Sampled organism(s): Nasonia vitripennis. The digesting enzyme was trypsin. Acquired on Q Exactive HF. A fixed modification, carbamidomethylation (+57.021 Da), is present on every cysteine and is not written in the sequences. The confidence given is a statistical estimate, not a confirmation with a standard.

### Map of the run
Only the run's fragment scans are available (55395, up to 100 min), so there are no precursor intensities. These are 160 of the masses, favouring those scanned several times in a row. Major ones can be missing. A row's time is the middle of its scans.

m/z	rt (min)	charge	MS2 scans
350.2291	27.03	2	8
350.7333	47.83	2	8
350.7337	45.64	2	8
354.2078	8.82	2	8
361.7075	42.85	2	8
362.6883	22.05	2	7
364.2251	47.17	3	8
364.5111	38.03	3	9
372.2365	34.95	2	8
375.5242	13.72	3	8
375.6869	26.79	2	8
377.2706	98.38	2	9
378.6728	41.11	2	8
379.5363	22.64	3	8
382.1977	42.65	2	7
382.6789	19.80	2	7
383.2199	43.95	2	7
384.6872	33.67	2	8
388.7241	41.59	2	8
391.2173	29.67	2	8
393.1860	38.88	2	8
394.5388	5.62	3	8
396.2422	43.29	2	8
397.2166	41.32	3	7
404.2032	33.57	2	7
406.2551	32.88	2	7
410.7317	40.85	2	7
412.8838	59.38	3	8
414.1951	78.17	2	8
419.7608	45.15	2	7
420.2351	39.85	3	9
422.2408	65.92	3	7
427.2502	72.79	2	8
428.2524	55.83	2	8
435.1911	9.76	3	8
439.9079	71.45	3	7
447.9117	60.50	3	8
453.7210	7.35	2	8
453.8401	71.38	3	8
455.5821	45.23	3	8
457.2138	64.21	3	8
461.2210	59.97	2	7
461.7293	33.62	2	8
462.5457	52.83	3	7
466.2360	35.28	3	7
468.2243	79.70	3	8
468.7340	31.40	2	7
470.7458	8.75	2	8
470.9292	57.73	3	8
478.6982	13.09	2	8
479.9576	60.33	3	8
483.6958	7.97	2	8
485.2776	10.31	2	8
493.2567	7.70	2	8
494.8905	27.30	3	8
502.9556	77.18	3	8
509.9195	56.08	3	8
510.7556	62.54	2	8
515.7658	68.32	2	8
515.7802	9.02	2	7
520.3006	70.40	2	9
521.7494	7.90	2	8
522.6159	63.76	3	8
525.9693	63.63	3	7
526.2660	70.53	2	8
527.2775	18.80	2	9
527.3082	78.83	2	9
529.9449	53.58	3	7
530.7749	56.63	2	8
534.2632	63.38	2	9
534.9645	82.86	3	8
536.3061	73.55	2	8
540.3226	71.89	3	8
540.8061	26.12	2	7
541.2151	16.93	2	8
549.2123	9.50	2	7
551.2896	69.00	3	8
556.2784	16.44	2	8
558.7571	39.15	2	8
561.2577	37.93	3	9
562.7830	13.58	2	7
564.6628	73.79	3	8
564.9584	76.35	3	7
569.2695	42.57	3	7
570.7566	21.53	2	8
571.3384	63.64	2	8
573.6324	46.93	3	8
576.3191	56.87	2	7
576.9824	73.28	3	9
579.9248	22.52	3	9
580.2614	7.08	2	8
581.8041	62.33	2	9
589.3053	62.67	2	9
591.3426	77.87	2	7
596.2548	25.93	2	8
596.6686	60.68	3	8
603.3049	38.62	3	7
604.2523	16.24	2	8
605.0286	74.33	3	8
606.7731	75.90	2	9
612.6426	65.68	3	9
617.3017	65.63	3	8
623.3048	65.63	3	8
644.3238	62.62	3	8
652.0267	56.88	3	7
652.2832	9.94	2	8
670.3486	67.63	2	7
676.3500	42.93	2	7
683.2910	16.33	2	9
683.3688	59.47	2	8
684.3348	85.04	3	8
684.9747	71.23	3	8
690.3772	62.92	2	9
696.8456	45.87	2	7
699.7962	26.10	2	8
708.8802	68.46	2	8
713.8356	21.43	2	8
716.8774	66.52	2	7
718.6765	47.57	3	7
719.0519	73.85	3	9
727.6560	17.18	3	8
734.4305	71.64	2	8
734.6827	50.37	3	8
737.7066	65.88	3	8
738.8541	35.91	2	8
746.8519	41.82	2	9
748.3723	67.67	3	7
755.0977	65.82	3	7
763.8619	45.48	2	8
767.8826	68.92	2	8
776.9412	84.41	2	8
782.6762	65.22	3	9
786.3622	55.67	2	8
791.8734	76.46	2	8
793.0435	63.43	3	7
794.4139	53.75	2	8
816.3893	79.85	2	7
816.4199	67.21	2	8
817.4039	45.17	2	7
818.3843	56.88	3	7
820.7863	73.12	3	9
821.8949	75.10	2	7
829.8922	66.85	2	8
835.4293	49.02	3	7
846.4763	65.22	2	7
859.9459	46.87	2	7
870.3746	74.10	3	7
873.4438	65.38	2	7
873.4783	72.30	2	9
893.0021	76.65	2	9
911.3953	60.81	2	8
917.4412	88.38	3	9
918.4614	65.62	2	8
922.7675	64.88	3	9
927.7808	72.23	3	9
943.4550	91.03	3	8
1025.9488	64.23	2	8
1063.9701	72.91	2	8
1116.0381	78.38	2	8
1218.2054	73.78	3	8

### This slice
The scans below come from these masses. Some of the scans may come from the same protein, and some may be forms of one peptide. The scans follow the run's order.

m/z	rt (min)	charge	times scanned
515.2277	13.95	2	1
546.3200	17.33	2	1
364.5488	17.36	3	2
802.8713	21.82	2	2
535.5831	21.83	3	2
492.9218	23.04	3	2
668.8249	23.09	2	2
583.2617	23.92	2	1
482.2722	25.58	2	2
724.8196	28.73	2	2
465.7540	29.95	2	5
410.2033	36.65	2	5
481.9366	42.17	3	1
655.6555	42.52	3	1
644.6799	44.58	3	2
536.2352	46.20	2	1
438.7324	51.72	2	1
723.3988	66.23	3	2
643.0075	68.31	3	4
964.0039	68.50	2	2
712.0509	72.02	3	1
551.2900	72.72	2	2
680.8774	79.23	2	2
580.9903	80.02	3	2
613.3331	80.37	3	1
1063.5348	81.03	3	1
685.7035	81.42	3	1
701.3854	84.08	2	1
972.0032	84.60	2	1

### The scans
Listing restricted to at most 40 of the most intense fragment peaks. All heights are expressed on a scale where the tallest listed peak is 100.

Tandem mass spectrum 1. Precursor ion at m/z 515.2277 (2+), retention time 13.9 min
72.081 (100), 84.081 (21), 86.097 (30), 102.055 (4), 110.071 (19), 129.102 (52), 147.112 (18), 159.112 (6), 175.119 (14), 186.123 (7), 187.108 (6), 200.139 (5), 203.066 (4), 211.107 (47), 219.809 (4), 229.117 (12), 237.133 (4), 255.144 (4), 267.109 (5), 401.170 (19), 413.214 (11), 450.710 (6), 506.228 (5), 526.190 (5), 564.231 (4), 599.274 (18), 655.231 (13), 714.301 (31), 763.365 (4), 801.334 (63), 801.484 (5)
Matched peaks: 147.112 y1; 413.214 y3; 599.274 y5; 714.301 y6; 801.334 y7; 401.170 y7(2+); 450.710 y8(2+); 229.117 b2; 129.102 y1-18; 211.107 b2-18; 102.055 a1; 506.228 parent-18(2+); 159.112 int VS-28; 187.108 int VS; 203.066 int SD; 267.109 int HE; 72.081 imm V; 84.081 imm K-17; 110.071 imm H
ID: (ac)-SVSDADHEK
Probability correct: 99%
Other possibilities: -

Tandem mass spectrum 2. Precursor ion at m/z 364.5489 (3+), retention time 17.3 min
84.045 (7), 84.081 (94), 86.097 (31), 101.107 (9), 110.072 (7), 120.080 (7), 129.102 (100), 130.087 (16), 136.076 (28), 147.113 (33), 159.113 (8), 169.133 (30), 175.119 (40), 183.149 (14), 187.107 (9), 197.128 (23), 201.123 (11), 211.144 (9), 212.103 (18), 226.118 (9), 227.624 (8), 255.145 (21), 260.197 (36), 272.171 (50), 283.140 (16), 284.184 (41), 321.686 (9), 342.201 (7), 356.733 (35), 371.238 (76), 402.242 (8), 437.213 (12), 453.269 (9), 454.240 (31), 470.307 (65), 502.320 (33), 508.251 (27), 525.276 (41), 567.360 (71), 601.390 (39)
Matched peaks: 175.119 y1; 272.171 y2; 371.238 y3; 470.307 y4; 567.360 y5; 284.184 y5(2+); 454.240 b4; 227.624 b4(2+); 525.276 b5; 255.145 y2-17; 226.118 b2-17; 437.213 b4-17; 508.251 b5-17; 101.107 a1; 169.133 int PV-28; 197.128 int PV; 212.103 int NP; 283.140 int PNA; 84.081 imm K-17
ID: KNPNAPVVPR
Probability correct: 99%
Other possibilities: -

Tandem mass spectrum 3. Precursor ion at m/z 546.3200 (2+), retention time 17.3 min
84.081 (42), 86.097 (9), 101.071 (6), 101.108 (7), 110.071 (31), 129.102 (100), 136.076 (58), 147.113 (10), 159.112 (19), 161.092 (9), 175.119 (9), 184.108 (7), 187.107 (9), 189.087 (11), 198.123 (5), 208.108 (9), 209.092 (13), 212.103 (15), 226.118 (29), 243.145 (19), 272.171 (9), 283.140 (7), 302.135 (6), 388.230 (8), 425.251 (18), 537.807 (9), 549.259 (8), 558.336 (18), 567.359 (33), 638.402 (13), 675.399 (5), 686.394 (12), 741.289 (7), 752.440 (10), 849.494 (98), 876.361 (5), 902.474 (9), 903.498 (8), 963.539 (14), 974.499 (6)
Same neutral mass as scan 2, at another charge and at about the same time. The peaks in common include that scan's y1, y2 and y5.
Matched peaks: 175.119 y1; 272.171 y2; 567.359 y5; 638.402 y6; 752.440 y7; 849.494 y8; 425.251 y8(2+); 963.539 y9; 243.145 b2; 226.118 b2-17; 101.108 a1; 537.807 parent-17(2+); 283.140 int PNA; 84.081 imm K-17
ID: KNPNAPVVPR
Probability correct: 99%
Other possibilities: -

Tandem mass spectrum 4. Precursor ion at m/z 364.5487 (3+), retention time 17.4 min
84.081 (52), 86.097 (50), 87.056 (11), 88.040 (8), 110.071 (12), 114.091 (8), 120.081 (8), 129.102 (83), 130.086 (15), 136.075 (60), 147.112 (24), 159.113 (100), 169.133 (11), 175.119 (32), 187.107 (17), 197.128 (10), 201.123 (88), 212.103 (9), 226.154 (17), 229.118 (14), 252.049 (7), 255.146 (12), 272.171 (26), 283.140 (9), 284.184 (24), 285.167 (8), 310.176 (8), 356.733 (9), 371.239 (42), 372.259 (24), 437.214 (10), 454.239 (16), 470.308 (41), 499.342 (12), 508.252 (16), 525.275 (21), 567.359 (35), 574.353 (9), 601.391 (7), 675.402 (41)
The same precursor as scan 2 and at about the same time. Shared peaks include scan 2's b4, b5, y1, y2, y3, y4, y5 and y5(2+).
Matched peaks: 175.119 y1; 272.171 y2; 371.239 y3; 470.308 y4; 567.359 y5; 284.184 y5(2+); 454.239 b4; 525.275 b5; 255.146 y2-17; 437.214 b4-17; 508.252 b5-17; 283.140 int PNA; 84.081 imm K-17; 87.056 imm N
ID: KNPNAPVVPR
Probability correct: 99%
Other possibilities: -

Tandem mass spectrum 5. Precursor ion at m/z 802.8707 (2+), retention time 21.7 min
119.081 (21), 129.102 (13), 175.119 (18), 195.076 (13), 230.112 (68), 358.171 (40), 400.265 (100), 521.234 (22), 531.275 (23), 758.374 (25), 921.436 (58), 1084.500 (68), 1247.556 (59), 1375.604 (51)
Matched peaks: 175.119 y1; 400.265 y3; 758.374 y6; 921.436 y7; 1084.500 y8; 1247.556 y9; 1375.604 y10; 230.112 b2; 358.171 b3; 521.234 b4
ID: TQQYYYENDPKR
Probability correct: 99%
Other possibilities: -

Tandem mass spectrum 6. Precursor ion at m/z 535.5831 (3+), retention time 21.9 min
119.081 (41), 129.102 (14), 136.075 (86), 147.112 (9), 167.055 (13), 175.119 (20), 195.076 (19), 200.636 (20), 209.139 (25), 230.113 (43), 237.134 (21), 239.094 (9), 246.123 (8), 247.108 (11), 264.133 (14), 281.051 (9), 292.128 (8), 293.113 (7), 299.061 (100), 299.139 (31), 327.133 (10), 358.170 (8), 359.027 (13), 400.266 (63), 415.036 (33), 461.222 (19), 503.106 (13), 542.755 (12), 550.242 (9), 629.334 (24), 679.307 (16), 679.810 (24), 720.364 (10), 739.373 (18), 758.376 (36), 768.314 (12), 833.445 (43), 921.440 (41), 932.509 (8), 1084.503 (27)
The same neutral mass as scan 5, at another charge and at about the same time. Recurring here: scan 5's b2, b3, y1, y3, y6, y7 and y8.
Matched peaks: 175.119 y1; 400.266 y3; 200.636 y3(2+); 629.334 y5; 758.376 y6; 921.440 y7; 461.222 y7(2+); 1084.503 y8; 542.755 y8(2+); 230.113 b2; 358.170 b3; 679.307 y10-18(2+); 264.133 int QY-28; 292.128 int QY; 293.113 int YE; 299.139 int YY-28; 327.133 int YY; 136.075 imm Y; 679.810 y10-18(2+) 13C
ID: TQQYYYENDPKR
Probability correct: 99%
Other possibilities: -

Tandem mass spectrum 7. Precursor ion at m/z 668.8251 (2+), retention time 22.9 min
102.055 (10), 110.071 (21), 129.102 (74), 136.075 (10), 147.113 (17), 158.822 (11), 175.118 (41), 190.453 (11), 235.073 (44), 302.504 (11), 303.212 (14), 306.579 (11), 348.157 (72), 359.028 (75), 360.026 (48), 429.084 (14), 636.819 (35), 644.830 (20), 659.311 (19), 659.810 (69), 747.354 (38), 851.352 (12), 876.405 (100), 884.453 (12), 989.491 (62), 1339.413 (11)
Matched peaks: 175.118 y1; 303.212 y2; 747.354 y6; 876.405 y7; 989.491 y8; 235.073 b2; 348.157 b3; 636.819 parent-64(2+); 659.810 parent-18(2+); 102.055 imm E
ID: M(ox)SLIEEEGEKR
Probability correct: 99%
Other possibilities: -

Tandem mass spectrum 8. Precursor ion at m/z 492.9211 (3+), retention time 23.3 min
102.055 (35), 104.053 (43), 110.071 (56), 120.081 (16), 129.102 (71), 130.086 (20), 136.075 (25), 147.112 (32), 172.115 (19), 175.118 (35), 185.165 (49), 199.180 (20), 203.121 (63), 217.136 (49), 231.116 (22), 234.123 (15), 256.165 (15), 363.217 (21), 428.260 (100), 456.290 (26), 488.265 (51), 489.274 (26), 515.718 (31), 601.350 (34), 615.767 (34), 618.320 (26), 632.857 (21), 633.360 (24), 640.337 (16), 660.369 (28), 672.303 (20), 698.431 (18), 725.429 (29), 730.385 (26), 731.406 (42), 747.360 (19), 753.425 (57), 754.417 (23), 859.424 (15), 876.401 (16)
Compared with scan 7, the neutral mass is about 140.11 Da heavier. Shared peaks include that scan's y1, y6 and y7. Shifted by that mass: scan 7's b3 to 488.265 (b4 here).
Matched peaks: 175.118 y1; 489.274 y4; 618.320 y5; 747.360 y6; 876.401 y7; 488.265 b4; 601.350 b5; 730.385 b6; 859.424 b7; 102.055 imm E; 104.053 imm M
ID: RMSLIEEEGEKR
Probability correct: 99%
Other possibilities: -

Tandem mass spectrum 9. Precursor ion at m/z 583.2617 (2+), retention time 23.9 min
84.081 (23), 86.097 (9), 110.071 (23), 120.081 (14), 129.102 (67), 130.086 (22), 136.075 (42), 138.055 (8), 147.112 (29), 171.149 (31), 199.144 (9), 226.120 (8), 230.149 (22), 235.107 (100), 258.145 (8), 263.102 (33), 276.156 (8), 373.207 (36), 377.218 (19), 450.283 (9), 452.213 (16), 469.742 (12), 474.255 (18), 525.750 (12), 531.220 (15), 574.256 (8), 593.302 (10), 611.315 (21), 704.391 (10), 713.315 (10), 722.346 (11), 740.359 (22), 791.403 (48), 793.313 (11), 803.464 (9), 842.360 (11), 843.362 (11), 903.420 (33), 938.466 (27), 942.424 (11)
Matched peaks: 147.112 y1; 276.156 y2; 373.207 y3; 474.255 y4; 611.315 y5; 740.359 y6; 903.420 y7; 452.213 y7(2+); 525.750 y8(2+); 263.102 b2; 793.313 b6; 129.102 y1-18; 130.086 y1-17; 258.145 y2-18; 593.302 y5-18; 722.346 y6-18; 235.107 a2; 574.256 parent-18(2+); 531.220 int YEHT; 84.081 imm K-17; 110.071 imm H; 120.081 imm F; 136.075 imm Y
ID: DFYEHTPEK
Probability correct: 99%
Other possibilities: -

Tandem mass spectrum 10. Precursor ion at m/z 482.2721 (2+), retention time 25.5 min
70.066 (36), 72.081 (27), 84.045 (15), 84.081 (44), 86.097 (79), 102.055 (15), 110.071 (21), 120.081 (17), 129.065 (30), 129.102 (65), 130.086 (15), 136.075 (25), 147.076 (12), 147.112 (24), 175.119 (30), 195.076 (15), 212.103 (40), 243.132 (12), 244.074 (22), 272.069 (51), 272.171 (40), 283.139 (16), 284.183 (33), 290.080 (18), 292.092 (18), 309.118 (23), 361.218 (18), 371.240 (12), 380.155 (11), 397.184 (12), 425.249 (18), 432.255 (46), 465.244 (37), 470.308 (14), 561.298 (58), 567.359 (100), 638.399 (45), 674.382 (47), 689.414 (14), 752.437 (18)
Relative to scan 4, the neutral mass is about 128.09 Da lighter. The peaks in common include scan 4's y1, y2, y3, y4, y5 and y5(2+). Moved by the same mass: scan 4's b5 to 397.184 (b4 here).
Matched peaks: 175.119 y1; 272.171 y2; 371.240 y3; 470.308 y4; 567.359 y5; 284.183 y5(2+); 638.399 y6; 752.437 y7; 425.249 y8(2+); 212.103 b2; 397.184 b4; 195.076 b2-17; 309.118 b3-17; 380.155 b4-17; 283.139 int PNA; 70.066 imm P; 72.081 imm V
ID: NPNAPVVPR
Probability correct: 99%
Other possibilities: -
Likely co-fragmented peptide: ECLEASVR (2+), giving 290.080 b2; 361.218 y3; 432.255 y4; 561.298 y5; 674.382 y6

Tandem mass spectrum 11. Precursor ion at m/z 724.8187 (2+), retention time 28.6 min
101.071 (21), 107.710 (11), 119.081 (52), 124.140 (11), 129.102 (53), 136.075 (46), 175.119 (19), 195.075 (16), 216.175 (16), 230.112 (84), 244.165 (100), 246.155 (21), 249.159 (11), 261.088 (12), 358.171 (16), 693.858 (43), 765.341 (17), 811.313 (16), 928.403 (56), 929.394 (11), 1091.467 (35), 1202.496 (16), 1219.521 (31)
Relative to scan 5, this peptide measures about 156.10 Da lighter. Recurring here: that scan's b2 and b3. Moved by the same mass: scan 5's y3 to 244.165 (y2 here), y7 to 765.341 (y6 here), y8 to 928.403 (y7 here), y9 to 1091.467 (y8 here), y10 to 1219.521 (y9 here).
Matched peaks: 244.165 y2; 765.341 y6; 928.403 y7; 1091.467 y8; 1219.521 y9; 230.112 b2; 358.171 b3; 129.102 y1-18; 1202.496 y9-17; 101.071 imm Q; 136.075 imm Y
ID: TQQYYYENDPK
Probability correct: 99%
Other possibilities: -

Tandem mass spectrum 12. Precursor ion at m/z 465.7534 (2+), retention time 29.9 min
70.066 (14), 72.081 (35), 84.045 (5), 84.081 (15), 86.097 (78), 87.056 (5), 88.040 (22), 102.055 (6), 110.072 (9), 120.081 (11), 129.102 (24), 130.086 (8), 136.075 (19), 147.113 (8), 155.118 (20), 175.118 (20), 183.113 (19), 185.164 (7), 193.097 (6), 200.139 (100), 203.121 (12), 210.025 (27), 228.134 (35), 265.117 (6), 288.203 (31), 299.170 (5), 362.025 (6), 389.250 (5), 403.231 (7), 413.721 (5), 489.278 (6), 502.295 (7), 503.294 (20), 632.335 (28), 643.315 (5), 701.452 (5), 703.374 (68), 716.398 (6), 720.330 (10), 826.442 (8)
Matched peaks: 175.118 y1; 389.250 y3; 503.294 y4; 632.335 y5; 703.374 y6; 228.134 b2; 299.170 b3; 87.056 a1; 200.139 a2; 84.045 imm E-18; 86.097 imm L/I; 102.055 imm E
ID: NLAENITR
Probability correct: 99%
Other possibilities: -

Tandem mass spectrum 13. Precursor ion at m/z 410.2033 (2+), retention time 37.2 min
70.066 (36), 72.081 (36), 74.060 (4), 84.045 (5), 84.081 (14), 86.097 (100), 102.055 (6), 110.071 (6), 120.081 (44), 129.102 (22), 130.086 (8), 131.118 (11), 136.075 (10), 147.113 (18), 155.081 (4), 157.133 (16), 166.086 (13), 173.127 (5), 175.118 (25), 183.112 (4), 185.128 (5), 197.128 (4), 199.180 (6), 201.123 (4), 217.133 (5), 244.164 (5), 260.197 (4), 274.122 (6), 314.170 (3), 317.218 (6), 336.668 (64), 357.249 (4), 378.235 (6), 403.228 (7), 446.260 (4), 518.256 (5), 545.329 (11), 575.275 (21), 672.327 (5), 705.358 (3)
Matched peaks: 175.118 y1; 403.228 y3; 518.256 y4; 575.275 y5; 672.327 y6; 336.668 y6(2+); 217.133 a2; 155.081 int PG; 70.066 imm P; 86.097 imm L/I; 120.081 imm F
ID: FPGDLDR
Probability correct: 99%
Other possibilities: -
Likely co-fragmented peptide: LCVEGLK (2+), giving 147.113 y1; 260.197 y2; 274.122 b2; 317.218 y3; 446.260 y4; 545.329 y5; 705.358 y6

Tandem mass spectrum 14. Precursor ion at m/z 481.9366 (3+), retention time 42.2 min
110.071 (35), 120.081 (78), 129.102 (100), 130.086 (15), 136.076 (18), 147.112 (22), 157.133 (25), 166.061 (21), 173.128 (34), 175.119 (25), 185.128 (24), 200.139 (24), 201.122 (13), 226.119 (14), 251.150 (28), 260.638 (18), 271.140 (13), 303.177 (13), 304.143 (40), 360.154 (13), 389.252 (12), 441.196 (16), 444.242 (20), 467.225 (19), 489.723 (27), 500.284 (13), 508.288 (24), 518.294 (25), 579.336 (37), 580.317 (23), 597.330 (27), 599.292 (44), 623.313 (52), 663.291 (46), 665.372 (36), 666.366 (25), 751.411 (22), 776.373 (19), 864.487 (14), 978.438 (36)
Matched peaks: 175.119 y1; 508.288 y4; 623.313 y5; 751.411 y6; 864.487 y7; 597.330 y10(2+); 444.242 y11(3+); 251.150 b2; 467.225 b4; 110.071 imm H; 120.081 imm F
ID: IHSEILKDSVFR
Probability correct: 99%
Other possibilities: -
Likely co-fragmented peptide: RM(ox)PFDLFENKK (3+), giving 147.112 y1; 304.143 b2; 389.252 y3; 518.294 y4; 663.291 b5; 776.373 b6

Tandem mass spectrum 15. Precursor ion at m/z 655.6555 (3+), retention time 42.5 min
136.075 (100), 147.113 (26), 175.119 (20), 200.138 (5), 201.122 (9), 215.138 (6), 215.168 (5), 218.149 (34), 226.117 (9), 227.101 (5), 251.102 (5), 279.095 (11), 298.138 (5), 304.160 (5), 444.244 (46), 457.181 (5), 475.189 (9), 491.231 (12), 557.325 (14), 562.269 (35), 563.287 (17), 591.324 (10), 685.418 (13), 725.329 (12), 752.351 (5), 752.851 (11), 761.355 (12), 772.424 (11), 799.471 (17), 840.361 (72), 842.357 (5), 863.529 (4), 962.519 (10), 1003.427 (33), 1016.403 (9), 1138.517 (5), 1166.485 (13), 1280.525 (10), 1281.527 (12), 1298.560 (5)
Matched peaks: 147.113 y1; 218.149 y2; 444.244 y4; 557.325 y5; 685.418 y6; 799.471 y7; 962.519 y8; 563.287 y9(2+); 491.231 b4; 562.269 b5; 725.329 b6; 840.361 b7; 1003.427 b8; 1166.485 b9; 1280.525 b10; 761.355 b12(2+); 200.138 y2-18; 201.122 y2-17; 752.351 b12-18(2+); 752.851 b12-17(2+); 227.101 int PE; 251.102 int YD-28; 279.095 int YD; 298.138 int PEA; 136.075 imm Y; 1281.527 b10 13C
ID: RGYNAYDYYNKLPEAK
Probability correct: 99%
Other possibilities: -

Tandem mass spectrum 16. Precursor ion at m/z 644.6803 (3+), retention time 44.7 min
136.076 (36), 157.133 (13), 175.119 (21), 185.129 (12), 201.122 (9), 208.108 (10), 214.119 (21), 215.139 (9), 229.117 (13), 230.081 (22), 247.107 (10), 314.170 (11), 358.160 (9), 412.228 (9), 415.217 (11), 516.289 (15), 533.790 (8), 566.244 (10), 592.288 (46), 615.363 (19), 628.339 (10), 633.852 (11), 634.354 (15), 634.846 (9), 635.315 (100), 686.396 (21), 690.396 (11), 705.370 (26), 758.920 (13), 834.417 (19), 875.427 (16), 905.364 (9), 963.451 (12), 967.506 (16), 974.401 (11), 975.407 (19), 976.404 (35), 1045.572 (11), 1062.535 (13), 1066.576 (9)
Matched peaks: 175.119 y1; 516.289 y5; 615.363 y6; 686.396 y7; 412.228 y8(2+); 967.506 y10; 1066.576 y11; 533.790 y11(2+); 633.852 y13(2+); 690.396 y14(2+); 758.920 y15(2+); 214.119 b2; 634.354 y13(2+) 13C
ID: VNMAHLSIVGSHAVNGVAR
Probability correct: 99%
Other possibilities: -

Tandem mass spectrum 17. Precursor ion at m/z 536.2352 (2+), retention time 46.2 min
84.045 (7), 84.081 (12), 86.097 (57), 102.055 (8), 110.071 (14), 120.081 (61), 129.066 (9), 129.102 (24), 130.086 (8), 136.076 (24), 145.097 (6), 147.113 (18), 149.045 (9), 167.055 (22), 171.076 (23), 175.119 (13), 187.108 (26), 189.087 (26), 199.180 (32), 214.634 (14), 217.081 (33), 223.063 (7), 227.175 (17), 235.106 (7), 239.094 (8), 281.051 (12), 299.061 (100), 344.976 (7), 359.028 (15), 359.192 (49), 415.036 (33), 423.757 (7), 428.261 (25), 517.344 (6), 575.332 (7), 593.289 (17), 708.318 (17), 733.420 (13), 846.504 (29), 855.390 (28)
Matched peaks: 147.113 y1; 359.192 y3; 593.289 y5; 708.318 y6; 855.390 y7; 217.081 b2; 129.102 y1-18; 130.086 y1-17; 189.087 a2; 84.081 imm K-17; 120.081 imm F
ID: TDFDSFPDK
Probability correct: 99%
Other possibilities: -

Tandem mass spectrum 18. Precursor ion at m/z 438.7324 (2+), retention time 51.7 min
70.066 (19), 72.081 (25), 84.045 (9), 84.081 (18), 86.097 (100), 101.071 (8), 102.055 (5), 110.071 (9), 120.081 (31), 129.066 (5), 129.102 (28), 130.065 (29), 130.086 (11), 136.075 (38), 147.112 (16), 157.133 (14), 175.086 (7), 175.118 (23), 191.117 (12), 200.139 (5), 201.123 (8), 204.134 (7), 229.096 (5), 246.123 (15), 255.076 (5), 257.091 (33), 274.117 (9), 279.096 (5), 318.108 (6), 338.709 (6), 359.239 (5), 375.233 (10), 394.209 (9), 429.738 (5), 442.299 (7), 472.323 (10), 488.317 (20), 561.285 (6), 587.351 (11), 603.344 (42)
Matched peaks: 175.118 y1; 375.233 y3; 488.317 y4; 603.344 y5; 274.117 b2; 394.209 y6-18(2+); 246.123 a2; 201.123 int TV; 318.108 int W(ox)D; 72.081 imm V; 86.097 imm L/I
ID: AW(ox)DITVR
Probability correct: 70%
Other possibilities: -

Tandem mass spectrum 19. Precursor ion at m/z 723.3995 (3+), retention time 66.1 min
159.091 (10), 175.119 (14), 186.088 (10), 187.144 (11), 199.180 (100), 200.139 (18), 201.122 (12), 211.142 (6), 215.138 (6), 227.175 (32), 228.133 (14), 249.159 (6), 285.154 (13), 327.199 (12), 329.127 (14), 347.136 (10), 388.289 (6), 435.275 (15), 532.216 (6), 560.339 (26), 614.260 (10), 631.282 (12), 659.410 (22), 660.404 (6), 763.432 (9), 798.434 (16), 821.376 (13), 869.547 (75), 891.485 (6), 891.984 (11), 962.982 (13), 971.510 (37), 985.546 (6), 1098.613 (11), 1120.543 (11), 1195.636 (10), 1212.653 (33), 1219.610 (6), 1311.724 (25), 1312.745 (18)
Matched peaks: 388.289 y3; 560.339 y5; 659.410 y6; 869.547 y8; 435.275 y8(2+); 1098.613 y10; 1212.653 y11; 1311.724 y12; 798.434 y15(2+); 891.485 y17(2+); 971.510 y18(2+); 227.175 b2; 1195.636 y11-17; 962.982 y18-17(2+); 199.180 a2; 186.088 int AN; 211.142 int PI; 285.154 int VAN; 329.127 int CSV-18; 347.136 int CSV; 891.984 y17(2+) 13C
ID: LICSVANVVNNDPIVGDKLK
Probability correct: 99%
Other possibilities: -

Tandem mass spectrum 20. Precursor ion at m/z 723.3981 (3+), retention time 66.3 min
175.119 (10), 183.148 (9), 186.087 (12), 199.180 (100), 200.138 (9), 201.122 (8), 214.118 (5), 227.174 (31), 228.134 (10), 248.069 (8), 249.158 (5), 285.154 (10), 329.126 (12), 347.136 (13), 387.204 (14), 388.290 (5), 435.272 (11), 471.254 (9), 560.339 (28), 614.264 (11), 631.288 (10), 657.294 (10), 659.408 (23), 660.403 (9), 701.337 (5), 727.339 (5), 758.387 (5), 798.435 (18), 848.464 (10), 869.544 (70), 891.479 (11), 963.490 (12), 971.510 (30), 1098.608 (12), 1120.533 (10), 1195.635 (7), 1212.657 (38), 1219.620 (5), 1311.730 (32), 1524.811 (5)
Same precursor as scan 19 and at about the same time. Recurring here: that scan's y8, y8(2+), y10, y11, y12, y15(2+), y17(2+) and y18(2+).
Matched peaks: 388.290 y3; 560.339 y5; 659.408 y6; 869.544 y8; 435.272 y8(2+); 1098.608 y10; 1212.657 y11; 1311.730 y12; 1524.811 y14; 798.435 y15(2+); 891.479 y17(2+); 971.510 y18(2+); 227.174 b2; 387.204 b3; 758.387 b7; 1195.635 y11-17; 199.180 a2; 186.087 int AN; 214.118 int NV; 248.069 int CS; 285.154 int VAN; 329.126 int CSV-18; 347.136 int CSV
ID: LICSVANVVNNDPIVGDKLK
Probability correct: 99%
Other possibilities: -

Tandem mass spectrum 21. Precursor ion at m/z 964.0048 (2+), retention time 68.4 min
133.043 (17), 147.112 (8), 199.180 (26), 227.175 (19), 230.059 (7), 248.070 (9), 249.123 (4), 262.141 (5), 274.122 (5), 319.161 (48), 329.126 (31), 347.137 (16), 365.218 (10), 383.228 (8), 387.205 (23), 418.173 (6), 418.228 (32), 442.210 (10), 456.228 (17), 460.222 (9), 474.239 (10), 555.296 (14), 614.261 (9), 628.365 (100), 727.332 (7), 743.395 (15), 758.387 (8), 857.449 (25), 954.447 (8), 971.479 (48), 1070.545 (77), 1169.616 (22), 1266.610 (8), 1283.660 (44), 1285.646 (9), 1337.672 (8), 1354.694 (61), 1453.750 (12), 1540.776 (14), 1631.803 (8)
Against scan 20, the neutral mass is about 241.18 Da lighter. Shared peaks include that scan's b2, b3 and b7. Shifted by that mass: scan 20's y3 to 147.112 (y1 here), y5 to 319.161 (y3 here), y6 to 418.228 (y4 here), y8 to 628.365 (y6 here), y11 to 971.479 (y9 here).
Matched peaks: 147.112 y1; 262.141 y2; 319.161 y3; 418.228 y4; 628.365 y6; 743.395 y7; 971.479 y9; 1169.616 y11; 1283.660 y12; 1354.694 y13; 1453.750 y14; 1540.776 y15; 227.175 b2; 387.205 b3; 474.239 b4; 758.387 b7; 857.449 b8; 954.447 y9-17; 1337.672 y13-17; 456.228 b4-18; 555.296 b5-18; 199.180 a2; 230.059 int CS-18; 248.070 int CS; 274.122 int IC; 329.126 int CSV-18; 347.137 int CSV; 418.173 int CSVA; 460.222 int ICSV; 133.043 imm C(cam)
ID: LICSVANVVNNDPIVGDK
Probability correct: 99%
Other possibilities: -

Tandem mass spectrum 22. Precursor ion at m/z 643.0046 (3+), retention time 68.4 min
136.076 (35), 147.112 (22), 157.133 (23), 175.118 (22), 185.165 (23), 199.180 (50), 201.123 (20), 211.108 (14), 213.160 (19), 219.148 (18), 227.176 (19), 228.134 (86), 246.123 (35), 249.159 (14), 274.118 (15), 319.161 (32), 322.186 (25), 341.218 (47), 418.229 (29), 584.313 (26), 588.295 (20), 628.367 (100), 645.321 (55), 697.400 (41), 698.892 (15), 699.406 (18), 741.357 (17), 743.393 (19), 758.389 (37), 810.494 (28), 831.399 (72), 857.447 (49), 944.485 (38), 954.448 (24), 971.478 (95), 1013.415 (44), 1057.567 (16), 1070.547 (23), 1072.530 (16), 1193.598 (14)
The same neutral mass as scan 21, at another charge and at about the same time. Shared peaks include scan 21's b7, b8, y1, y3, y4, y6, y7 and y9.
Matched peaks: 147.112 y1; 319.161 y3; 418.229 y4; 628.367 y6; 743.393 y7; 971.478 y9; 227.176 b2; 758.389 b7; 857.447 b8; 954.448 y9-17; 741.357 b7-17; 199.180 a2
ID: LICSVANVVNNDPIVGDK
Probability correct: 99%
Other possibilities: -

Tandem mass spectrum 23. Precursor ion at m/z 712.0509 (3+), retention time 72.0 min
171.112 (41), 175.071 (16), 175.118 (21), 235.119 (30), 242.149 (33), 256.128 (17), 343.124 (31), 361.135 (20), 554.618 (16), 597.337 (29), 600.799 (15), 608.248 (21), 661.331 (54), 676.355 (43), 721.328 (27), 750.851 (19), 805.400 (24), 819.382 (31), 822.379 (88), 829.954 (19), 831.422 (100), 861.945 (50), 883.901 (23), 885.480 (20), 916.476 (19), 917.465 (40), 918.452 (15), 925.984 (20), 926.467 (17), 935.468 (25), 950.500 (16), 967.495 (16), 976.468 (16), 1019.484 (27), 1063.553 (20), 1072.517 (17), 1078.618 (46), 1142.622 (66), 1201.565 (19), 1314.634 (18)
Matched peaks: 175.118 y1; 661.331 y5; 1142.622 y10; 805.400 y14(2+); 861.945 y15(2+); 171.112 b2; 597.337 y5-64; 1078.618 y10-64; 917.465 y16-17(2+)
ID: VAIQLNDTHPSLAIPELM(ox)R
Probability correct: 90%
Other possibilities: -
Likely co-fragmented peptide: DSTGLPHILEHITLCGSER (3+), giving 361.135 b4; 608.248 y5; 721.328 y6; 822.379 y7; 1072.517 y9; 1201.565 y10

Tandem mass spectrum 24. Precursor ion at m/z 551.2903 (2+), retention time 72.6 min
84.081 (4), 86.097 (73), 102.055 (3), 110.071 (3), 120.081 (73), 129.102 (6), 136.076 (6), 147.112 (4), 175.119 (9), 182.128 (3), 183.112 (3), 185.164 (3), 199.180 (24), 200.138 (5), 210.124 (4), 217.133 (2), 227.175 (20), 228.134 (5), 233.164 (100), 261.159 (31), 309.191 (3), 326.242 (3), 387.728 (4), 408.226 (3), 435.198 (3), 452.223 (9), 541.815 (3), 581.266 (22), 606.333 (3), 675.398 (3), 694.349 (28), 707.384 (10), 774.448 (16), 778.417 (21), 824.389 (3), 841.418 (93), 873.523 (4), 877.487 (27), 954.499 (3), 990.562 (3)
Matched peaks: 175.119 y1; 452.223 y3; 581.266 y4; 694.349 y5; 841.418 y6; 954.499 y7; 261.159 b2; 408.226 b3; 435.198 y3-17; 824.389 y6-17; 233.164 a2; 86.097 imm L/I; 102.055 imm E; 120.081 imm F; 136.076 imm Y
ID: FIFLENYR
Probability correct: 99%
Other possibilities: -

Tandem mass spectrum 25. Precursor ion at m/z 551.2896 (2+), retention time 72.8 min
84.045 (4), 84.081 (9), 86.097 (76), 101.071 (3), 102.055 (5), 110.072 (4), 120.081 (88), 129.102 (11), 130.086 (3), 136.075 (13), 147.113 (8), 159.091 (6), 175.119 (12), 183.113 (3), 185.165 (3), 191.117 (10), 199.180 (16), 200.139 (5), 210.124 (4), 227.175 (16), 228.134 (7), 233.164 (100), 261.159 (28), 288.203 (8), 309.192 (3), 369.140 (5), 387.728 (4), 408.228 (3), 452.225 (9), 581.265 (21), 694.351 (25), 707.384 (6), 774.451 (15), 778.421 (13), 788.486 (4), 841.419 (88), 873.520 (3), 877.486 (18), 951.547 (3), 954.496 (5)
Same precursor as scan 24 and at about the same time. The peaks in common include that scan's b2, b3, y1, y3, y4, y5, y6 and y7.
Matched peaks: 175.119 y1; 452.225 y3; 581.265 y4; 694.351 y5; 841.419 y6; 954.496 y7; 261.159 b2; 408.228 b3; 233.164 a2; 84.045 imm E-18; 86.097 imm L/I; 102.055 imm E; 120.081 imm F; 136.075 imm Y
ID: FIFLENYR
Probability correct: 99%
Other possibilities: -

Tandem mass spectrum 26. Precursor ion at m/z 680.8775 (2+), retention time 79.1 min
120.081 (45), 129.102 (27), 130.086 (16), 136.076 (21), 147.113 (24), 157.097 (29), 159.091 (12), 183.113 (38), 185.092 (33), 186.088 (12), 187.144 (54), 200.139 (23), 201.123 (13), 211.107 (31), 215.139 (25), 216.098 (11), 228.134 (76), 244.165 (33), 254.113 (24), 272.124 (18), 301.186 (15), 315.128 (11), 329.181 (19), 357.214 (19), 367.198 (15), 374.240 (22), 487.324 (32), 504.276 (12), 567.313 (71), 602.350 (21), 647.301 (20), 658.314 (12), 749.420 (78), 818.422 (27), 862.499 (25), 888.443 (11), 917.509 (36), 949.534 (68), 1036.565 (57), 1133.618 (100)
Matched peaks: 147.113 y1; 374.240 y3; 487.324 y4; 602.350 y5; 749.420 y6; 862.499 y7; 949.534 y8; 1036.565 y9; 1133.618 y10; 567.313 y10(2+); 228.134 b2; 129.102 y1-18; 130.086 y1-17; 357.214 y3-17; 211.107 b2-17; 200.139 a2; 157.097 int PS-28; 183.113 int SI-18; 185.092 int PS; 201.123 int SI; 254.113 int PSS-18; 272.124 int PSS; 647.301 int PSSIFD; 120.081 imm F
ID: INPSSIFDIQVK
Probability correct: 99%
Other possibilities: -

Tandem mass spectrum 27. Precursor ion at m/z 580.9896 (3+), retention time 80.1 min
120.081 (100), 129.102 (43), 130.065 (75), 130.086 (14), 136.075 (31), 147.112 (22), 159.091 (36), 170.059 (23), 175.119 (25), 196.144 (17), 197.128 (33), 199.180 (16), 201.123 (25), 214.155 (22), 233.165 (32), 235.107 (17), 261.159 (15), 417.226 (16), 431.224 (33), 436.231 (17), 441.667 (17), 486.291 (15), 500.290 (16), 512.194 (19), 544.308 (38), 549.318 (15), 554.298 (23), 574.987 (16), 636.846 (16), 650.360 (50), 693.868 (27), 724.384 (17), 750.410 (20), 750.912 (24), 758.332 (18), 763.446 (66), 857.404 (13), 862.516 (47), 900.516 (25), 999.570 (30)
Matched peaks: 175.119 y1; 436.231 y3; 549.318 y4; 650.360 y5; 763.446 y6; 862.516 y7; 999.570 y8; 500.290 y8(2+); 636.846 y10(2+); 693.868 y11(2+); 750.410 y12(2+); 724.384 b6-18; 431.224 b7-18(2+); 214.155 a2; 574.987 parent-18(3+); 233.165 int LF-28; 261.159 int LF; 120.081 imm F; 750.912 y12(2+) 13C
ID: QLLNCLHVITLFNR
Probability correct: 99%
Other possibilities: -

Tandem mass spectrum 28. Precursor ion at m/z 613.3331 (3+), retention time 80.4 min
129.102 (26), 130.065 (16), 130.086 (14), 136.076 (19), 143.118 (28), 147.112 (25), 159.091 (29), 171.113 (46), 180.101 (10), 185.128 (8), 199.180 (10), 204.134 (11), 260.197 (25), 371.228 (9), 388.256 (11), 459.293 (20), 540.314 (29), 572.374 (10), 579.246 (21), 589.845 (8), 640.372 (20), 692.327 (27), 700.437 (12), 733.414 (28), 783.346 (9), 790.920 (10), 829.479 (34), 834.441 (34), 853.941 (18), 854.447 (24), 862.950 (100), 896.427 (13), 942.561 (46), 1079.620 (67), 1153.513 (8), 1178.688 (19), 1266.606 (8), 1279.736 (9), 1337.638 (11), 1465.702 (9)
Matched peaks: 147.112 y1; 260.197 y2; 388.256 y3; 459.293 y4; 572.374 y5; 700.437 y6; 829.479 y7; 942.561 y8; 1079.620 y9; 540.314 y9(2+); 1178.688 y10; 589.845 y10(2+); 1279.736 y11; 640.372 y11(2+); 733.414 y12(2+); 790.920 y13(2+); 834.441 y14(2+); 862.950 y15(2+); 171.113 b2; 896.427 b8; 1266.606 b11; 129.102 y1-18; 130.086 y1-17; 371.228 y3-17; 853.941 y15-18(2+); 143.118 a2; 185.128 int LA; 159.091 imm W; 854.447 y15-18(2+) 13C
ID: IGSDWTVHLEQLAQLK
Probability correct: 99%
Other possibilities: -

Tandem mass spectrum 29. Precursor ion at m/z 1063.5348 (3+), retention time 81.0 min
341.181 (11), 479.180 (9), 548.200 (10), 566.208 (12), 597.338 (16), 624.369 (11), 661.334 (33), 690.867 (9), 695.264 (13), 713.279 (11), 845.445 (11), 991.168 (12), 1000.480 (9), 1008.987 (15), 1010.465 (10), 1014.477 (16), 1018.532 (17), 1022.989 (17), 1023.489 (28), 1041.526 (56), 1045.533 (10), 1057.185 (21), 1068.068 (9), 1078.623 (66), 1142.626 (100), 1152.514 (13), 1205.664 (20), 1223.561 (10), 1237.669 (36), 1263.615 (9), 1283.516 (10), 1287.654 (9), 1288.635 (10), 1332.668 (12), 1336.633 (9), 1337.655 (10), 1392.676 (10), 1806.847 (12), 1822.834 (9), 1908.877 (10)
Matched peaks: 661.334 y5; 845.445 y7; 1142.626 y10; 690.867 y12(2+); 1237.669 y22(2+); 479.180 b4; 566.208 b5; 713.279 b6; 1152.514 b10; 1223.561 b11; 1336.633 b12; 1806.847 b16; 1022.989 b18(2+); 1263.615 b23(2+); 597.338 y5-64; 1078.623 y10-64; 1205.664 y22-64(2+); 548.200 b5-18; 695.264 b6-18; 1014.477 b18-17(2+); 1041.526 parent-64(3+); 1057.185 parent-17(3+); 341.181 int PDK; 624.369 int PDKVAI; 1023.489 b18(2+) 13C
ID: TDFDSFPDKVAIQLNDTHPSLAIPELM(ox)R selected as M+2
Probability correct: 85%
Other possibilities: -

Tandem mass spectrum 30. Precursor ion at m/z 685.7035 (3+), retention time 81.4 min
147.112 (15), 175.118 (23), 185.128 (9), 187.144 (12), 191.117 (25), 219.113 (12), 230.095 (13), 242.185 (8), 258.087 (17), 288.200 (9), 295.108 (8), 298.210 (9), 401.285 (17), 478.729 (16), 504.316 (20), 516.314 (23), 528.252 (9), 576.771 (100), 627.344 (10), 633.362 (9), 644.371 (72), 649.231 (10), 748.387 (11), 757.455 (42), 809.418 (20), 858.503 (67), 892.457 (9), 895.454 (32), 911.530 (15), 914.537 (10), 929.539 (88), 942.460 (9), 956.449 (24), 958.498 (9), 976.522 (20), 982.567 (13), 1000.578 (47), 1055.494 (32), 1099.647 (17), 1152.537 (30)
Matched peaks: 175.118 y1; 288.200 y2; 401.285 y3; 516.314 y4; 644.371 y5; 757.455 y6; 858.503 y7; 929.539 y8; 1000.578 y9; 1099.647 y10; 242.185 b2; 809.418 b6; 956.449 b7; 478.729 b7(2+); 627.344 y5-17; 911.530 y8-18; 982.567 y9-18; 892.457 b7-64; 295.108 int FM(ox)
ID: LKQEYFM(ox)VAATLQDIIR
Probability correct: 99%
Other possibilities: -
Likely co-fragmented peptide: AFPCFDEPLFK (2+), giving 147.112 y1; 219.113 b2; 504.316 y4; 633.362 y5; 748.387 y6; 895.454 y7; 1152.537 y9

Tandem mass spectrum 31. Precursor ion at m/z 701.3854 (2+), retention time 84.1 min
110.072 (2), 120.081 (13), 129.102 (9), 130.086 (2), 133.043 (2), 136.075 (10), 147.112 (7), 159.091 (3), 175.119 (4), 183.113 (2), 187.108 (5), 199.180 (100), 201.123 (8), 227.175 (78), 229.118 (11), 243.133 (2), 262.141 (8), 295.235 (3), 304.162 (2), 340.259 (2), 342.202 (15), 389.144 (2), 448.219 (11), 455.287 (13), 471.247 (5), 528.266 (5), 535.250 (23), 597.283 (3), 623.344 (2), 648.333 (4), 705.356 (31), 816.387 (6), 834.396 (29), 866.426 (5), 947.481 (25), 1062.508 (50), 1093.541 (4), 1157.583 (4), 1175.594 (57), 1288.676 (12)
Matched peaks: 147.112 y1; 262.141 y2; 448.219 y3; 535.250 y4; 648.333 y5; 705.356 y6; 834.396 y7; 947.481 y8; 1062.508 y9; 1175.594 y10; 1288.676 y11; 227.175 b2; 340.259 b3; 455.287 b4; 129.102 y1-18; 130.086 y1-17; 816.387 y7-18; 1157.583 y10-18; 199.180 a2; 183.113 int LS-18; 201.123 int LS; 229.118 int ID; 243.133 int IE; 342.202 int LID; 389.144 int SWD; 471.247 int IDIE; 159.091 imm W
ID: ILIDIEGLSWDK
Probability correct: 99%
Other possibilities: -

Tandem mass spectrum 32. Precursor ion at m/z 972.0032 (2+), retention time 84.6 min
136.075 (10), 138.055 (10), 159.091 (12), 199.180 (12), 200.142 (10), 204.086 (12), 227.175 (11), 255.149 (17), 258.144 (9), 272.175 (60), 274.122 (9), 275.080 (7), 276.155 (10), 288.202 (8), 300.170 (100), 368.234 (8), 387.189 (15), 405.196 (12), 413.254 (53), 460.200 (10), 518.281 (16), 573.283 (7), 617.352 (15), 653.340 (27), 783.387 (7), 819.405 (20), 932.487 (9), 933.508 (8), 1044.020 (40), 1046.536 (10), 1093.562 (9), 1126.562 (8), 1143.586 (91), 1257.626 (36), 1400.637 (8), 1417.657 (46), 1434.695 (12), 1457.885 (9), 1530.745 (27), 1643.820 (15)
Matched peaks: 276.155 y2; 405.196 y3; 518.281 y4; 617.352 y5; 819.405 y7; 932.487 y8; 1046.536 y9; 1143.586 y10; 1257.626 y11; 1417.657 y12; 1530.745 y13; 1643.820 y14; 300.170 b2; 413.254 b3; 258.144 y2-18; 387.189 y3-18; 1126.562 y10-17; 1400.637 y12-17; 783.387 b6-17; 272.175 a2; 199.180 int LL-28; 227.175 int LL; 274.122 int LC; 275.080 int CN; 159.091 imm W
ID: WLLLCNPNLSDVIEEK
Probability correct: 99%
Other possibilities: -

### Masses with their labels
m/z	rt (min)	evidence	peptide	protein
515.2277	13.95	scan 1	(ac)-SVSDADHEK	Alpha-1,4 glucan phosphorylase (A0A7M7H8P1)
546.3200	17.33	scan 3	KNPNAPVVPR	Alpha-1,4 glucan phosphorylase (A0A7M7H8P1)
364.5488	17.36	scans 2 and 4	KNPNAPVVPR	Alpha-1,4 glucan phosphorylase (A0A7M7H8P1)
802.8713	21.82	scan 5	TQQYYYENDPKR	Alpha-1,4 glucan phosphorylase (A0A7M7H8P1)
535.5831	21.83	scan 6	TQQYYYENDPKR	Alpha-1,4 glucan phosphorylase (A0A7M7H8P1)
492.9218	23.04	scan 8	RMSLIEEEGEKR	Alpha-1,4 glucan phosphorylase (A0A7M7H8P1)
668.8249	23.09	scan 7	M(ox)SLIEEEGEKR	Alpha-1,4 glucan phosphorylase (A0A7M7H8P1)
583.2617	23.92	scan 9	DFYEHTPEK	Alpha-1,4 glucan phosphorylase (A0A7M7H8P1)
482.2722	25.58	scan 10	NPNAPVVPR	Alpha-1,4 glucan phosphorylase (A0A7M7H8P1)
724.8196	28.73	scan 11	TQQYYYENDPK	Alpha-1,4 glucan phosphorylase (A0A7M7H8P1)
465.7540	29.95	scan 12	NLAENITR	Alpha-1,4 glucan phosphorylase (A0A7M7H8P1)
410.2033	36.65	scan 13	FPGDLDR	Alpha-1,4 glucan phosphorylase (A0A7M7H8P1)
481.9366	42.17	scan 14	IHSEILKDSVFR	Alpha-1,4 glucan phosphorylase (A0A7M7H8P1)
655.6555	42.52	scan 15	RGYNAYDYYNKLPEAK	Alpha-1,4 glucan phosphorylase (A0A7M7H8P1)
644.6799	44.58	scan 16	VNMAHLSIVGSHAVNGVAR	Alpha-1,4 glucan phosphorylase (A0A7M7H8P1)
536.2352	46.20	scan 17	TDFDSFPDK	Alpha-1,4 glucan phosphorylase (A0A7M7H8P1)
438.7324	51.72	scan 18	AW(ox)DITVR (uncertain)	Alpha-1,4 glucan phosphorylase (A0A7M7H8P1), if the peptide is right
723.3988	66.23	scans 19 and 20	LICSVANVVNNDPIVGDKLK	Alpha-1,4 glucan phosphorylase (A0A7M7H8P1)
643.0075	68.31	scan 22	LICSVANVVNNDPIVGDK	Alpha-1,4 glucan phosphorylase (A0A7M7H8P1)
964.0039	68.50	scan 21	LICSVANVVNNDPIVGDK	Alpha-1,4 glucan phosphorylase (A0A7M7H8P1)
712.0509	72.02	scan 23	VAIQLNDTHPSLAIPELM(ox)R	Alpha-1,4 glucan phosphorylase (A0A7M7H8P1)
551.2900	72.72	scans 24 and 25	FIFLENYR	Alpha-1,4 glucan phosphorylase (A0A7M7H8P1)
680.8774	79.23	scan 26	INPSSIFDIQVK	Alpha-1,4 glucan phosphorylase (A0A7M7H8P1)
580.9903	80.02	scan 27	QLLNCLHVITLFNR	Alpha-1,4 glucan phosphorylase (A0A7M7H8P1)
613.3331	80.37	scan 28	IGSDWTVHLEQLAQLK	Alpha-1,4 glucan phosphorylase (A0A7M7H8P1)
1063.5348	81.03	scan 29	TDFDSFPDKVAIQLNDTHPSLAIPELM(ox)R selected as M+2	Alpha-1,4 glucan phosphorylase (A0A7M7H8P1)
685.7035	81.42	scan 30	LKQEYFM(ox)VAATLQDIIR	Alpha-1,4 glucan phosphorylase (A0A7M7H8P1)
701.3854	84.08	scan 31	ILIDIEGLSWDK	Alpha-1,4 glucan phosphorylase (A0A7M7H8P1)
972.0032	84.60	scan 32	WLLLCNPNLSDVIEEK	Alpha-1,4 glucan phosphorylase (A0A7M7H8P1)

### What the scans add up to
- Scans 1, 2, 3, 4, 5, 6, 7, 8, 9, 10, 11, 12, 13, 14, 15, 16, 17, 19, 20, 21, 22, 23, 24, 25, 26, 27, 28, 29, 30, 31 and 32: 25 peptides of Alpha-1,4 glucan phosphorylase (100117812, A0A7M7H8P1). These scans cover residues 2-10, 71-82, 271-278, 294-310, 325-364, 419-425, 428-479, 492-523, 558-569, 577-590, 593-602, 623-650 and 725-740 of its 844 residues. Scan 18 may belong here too.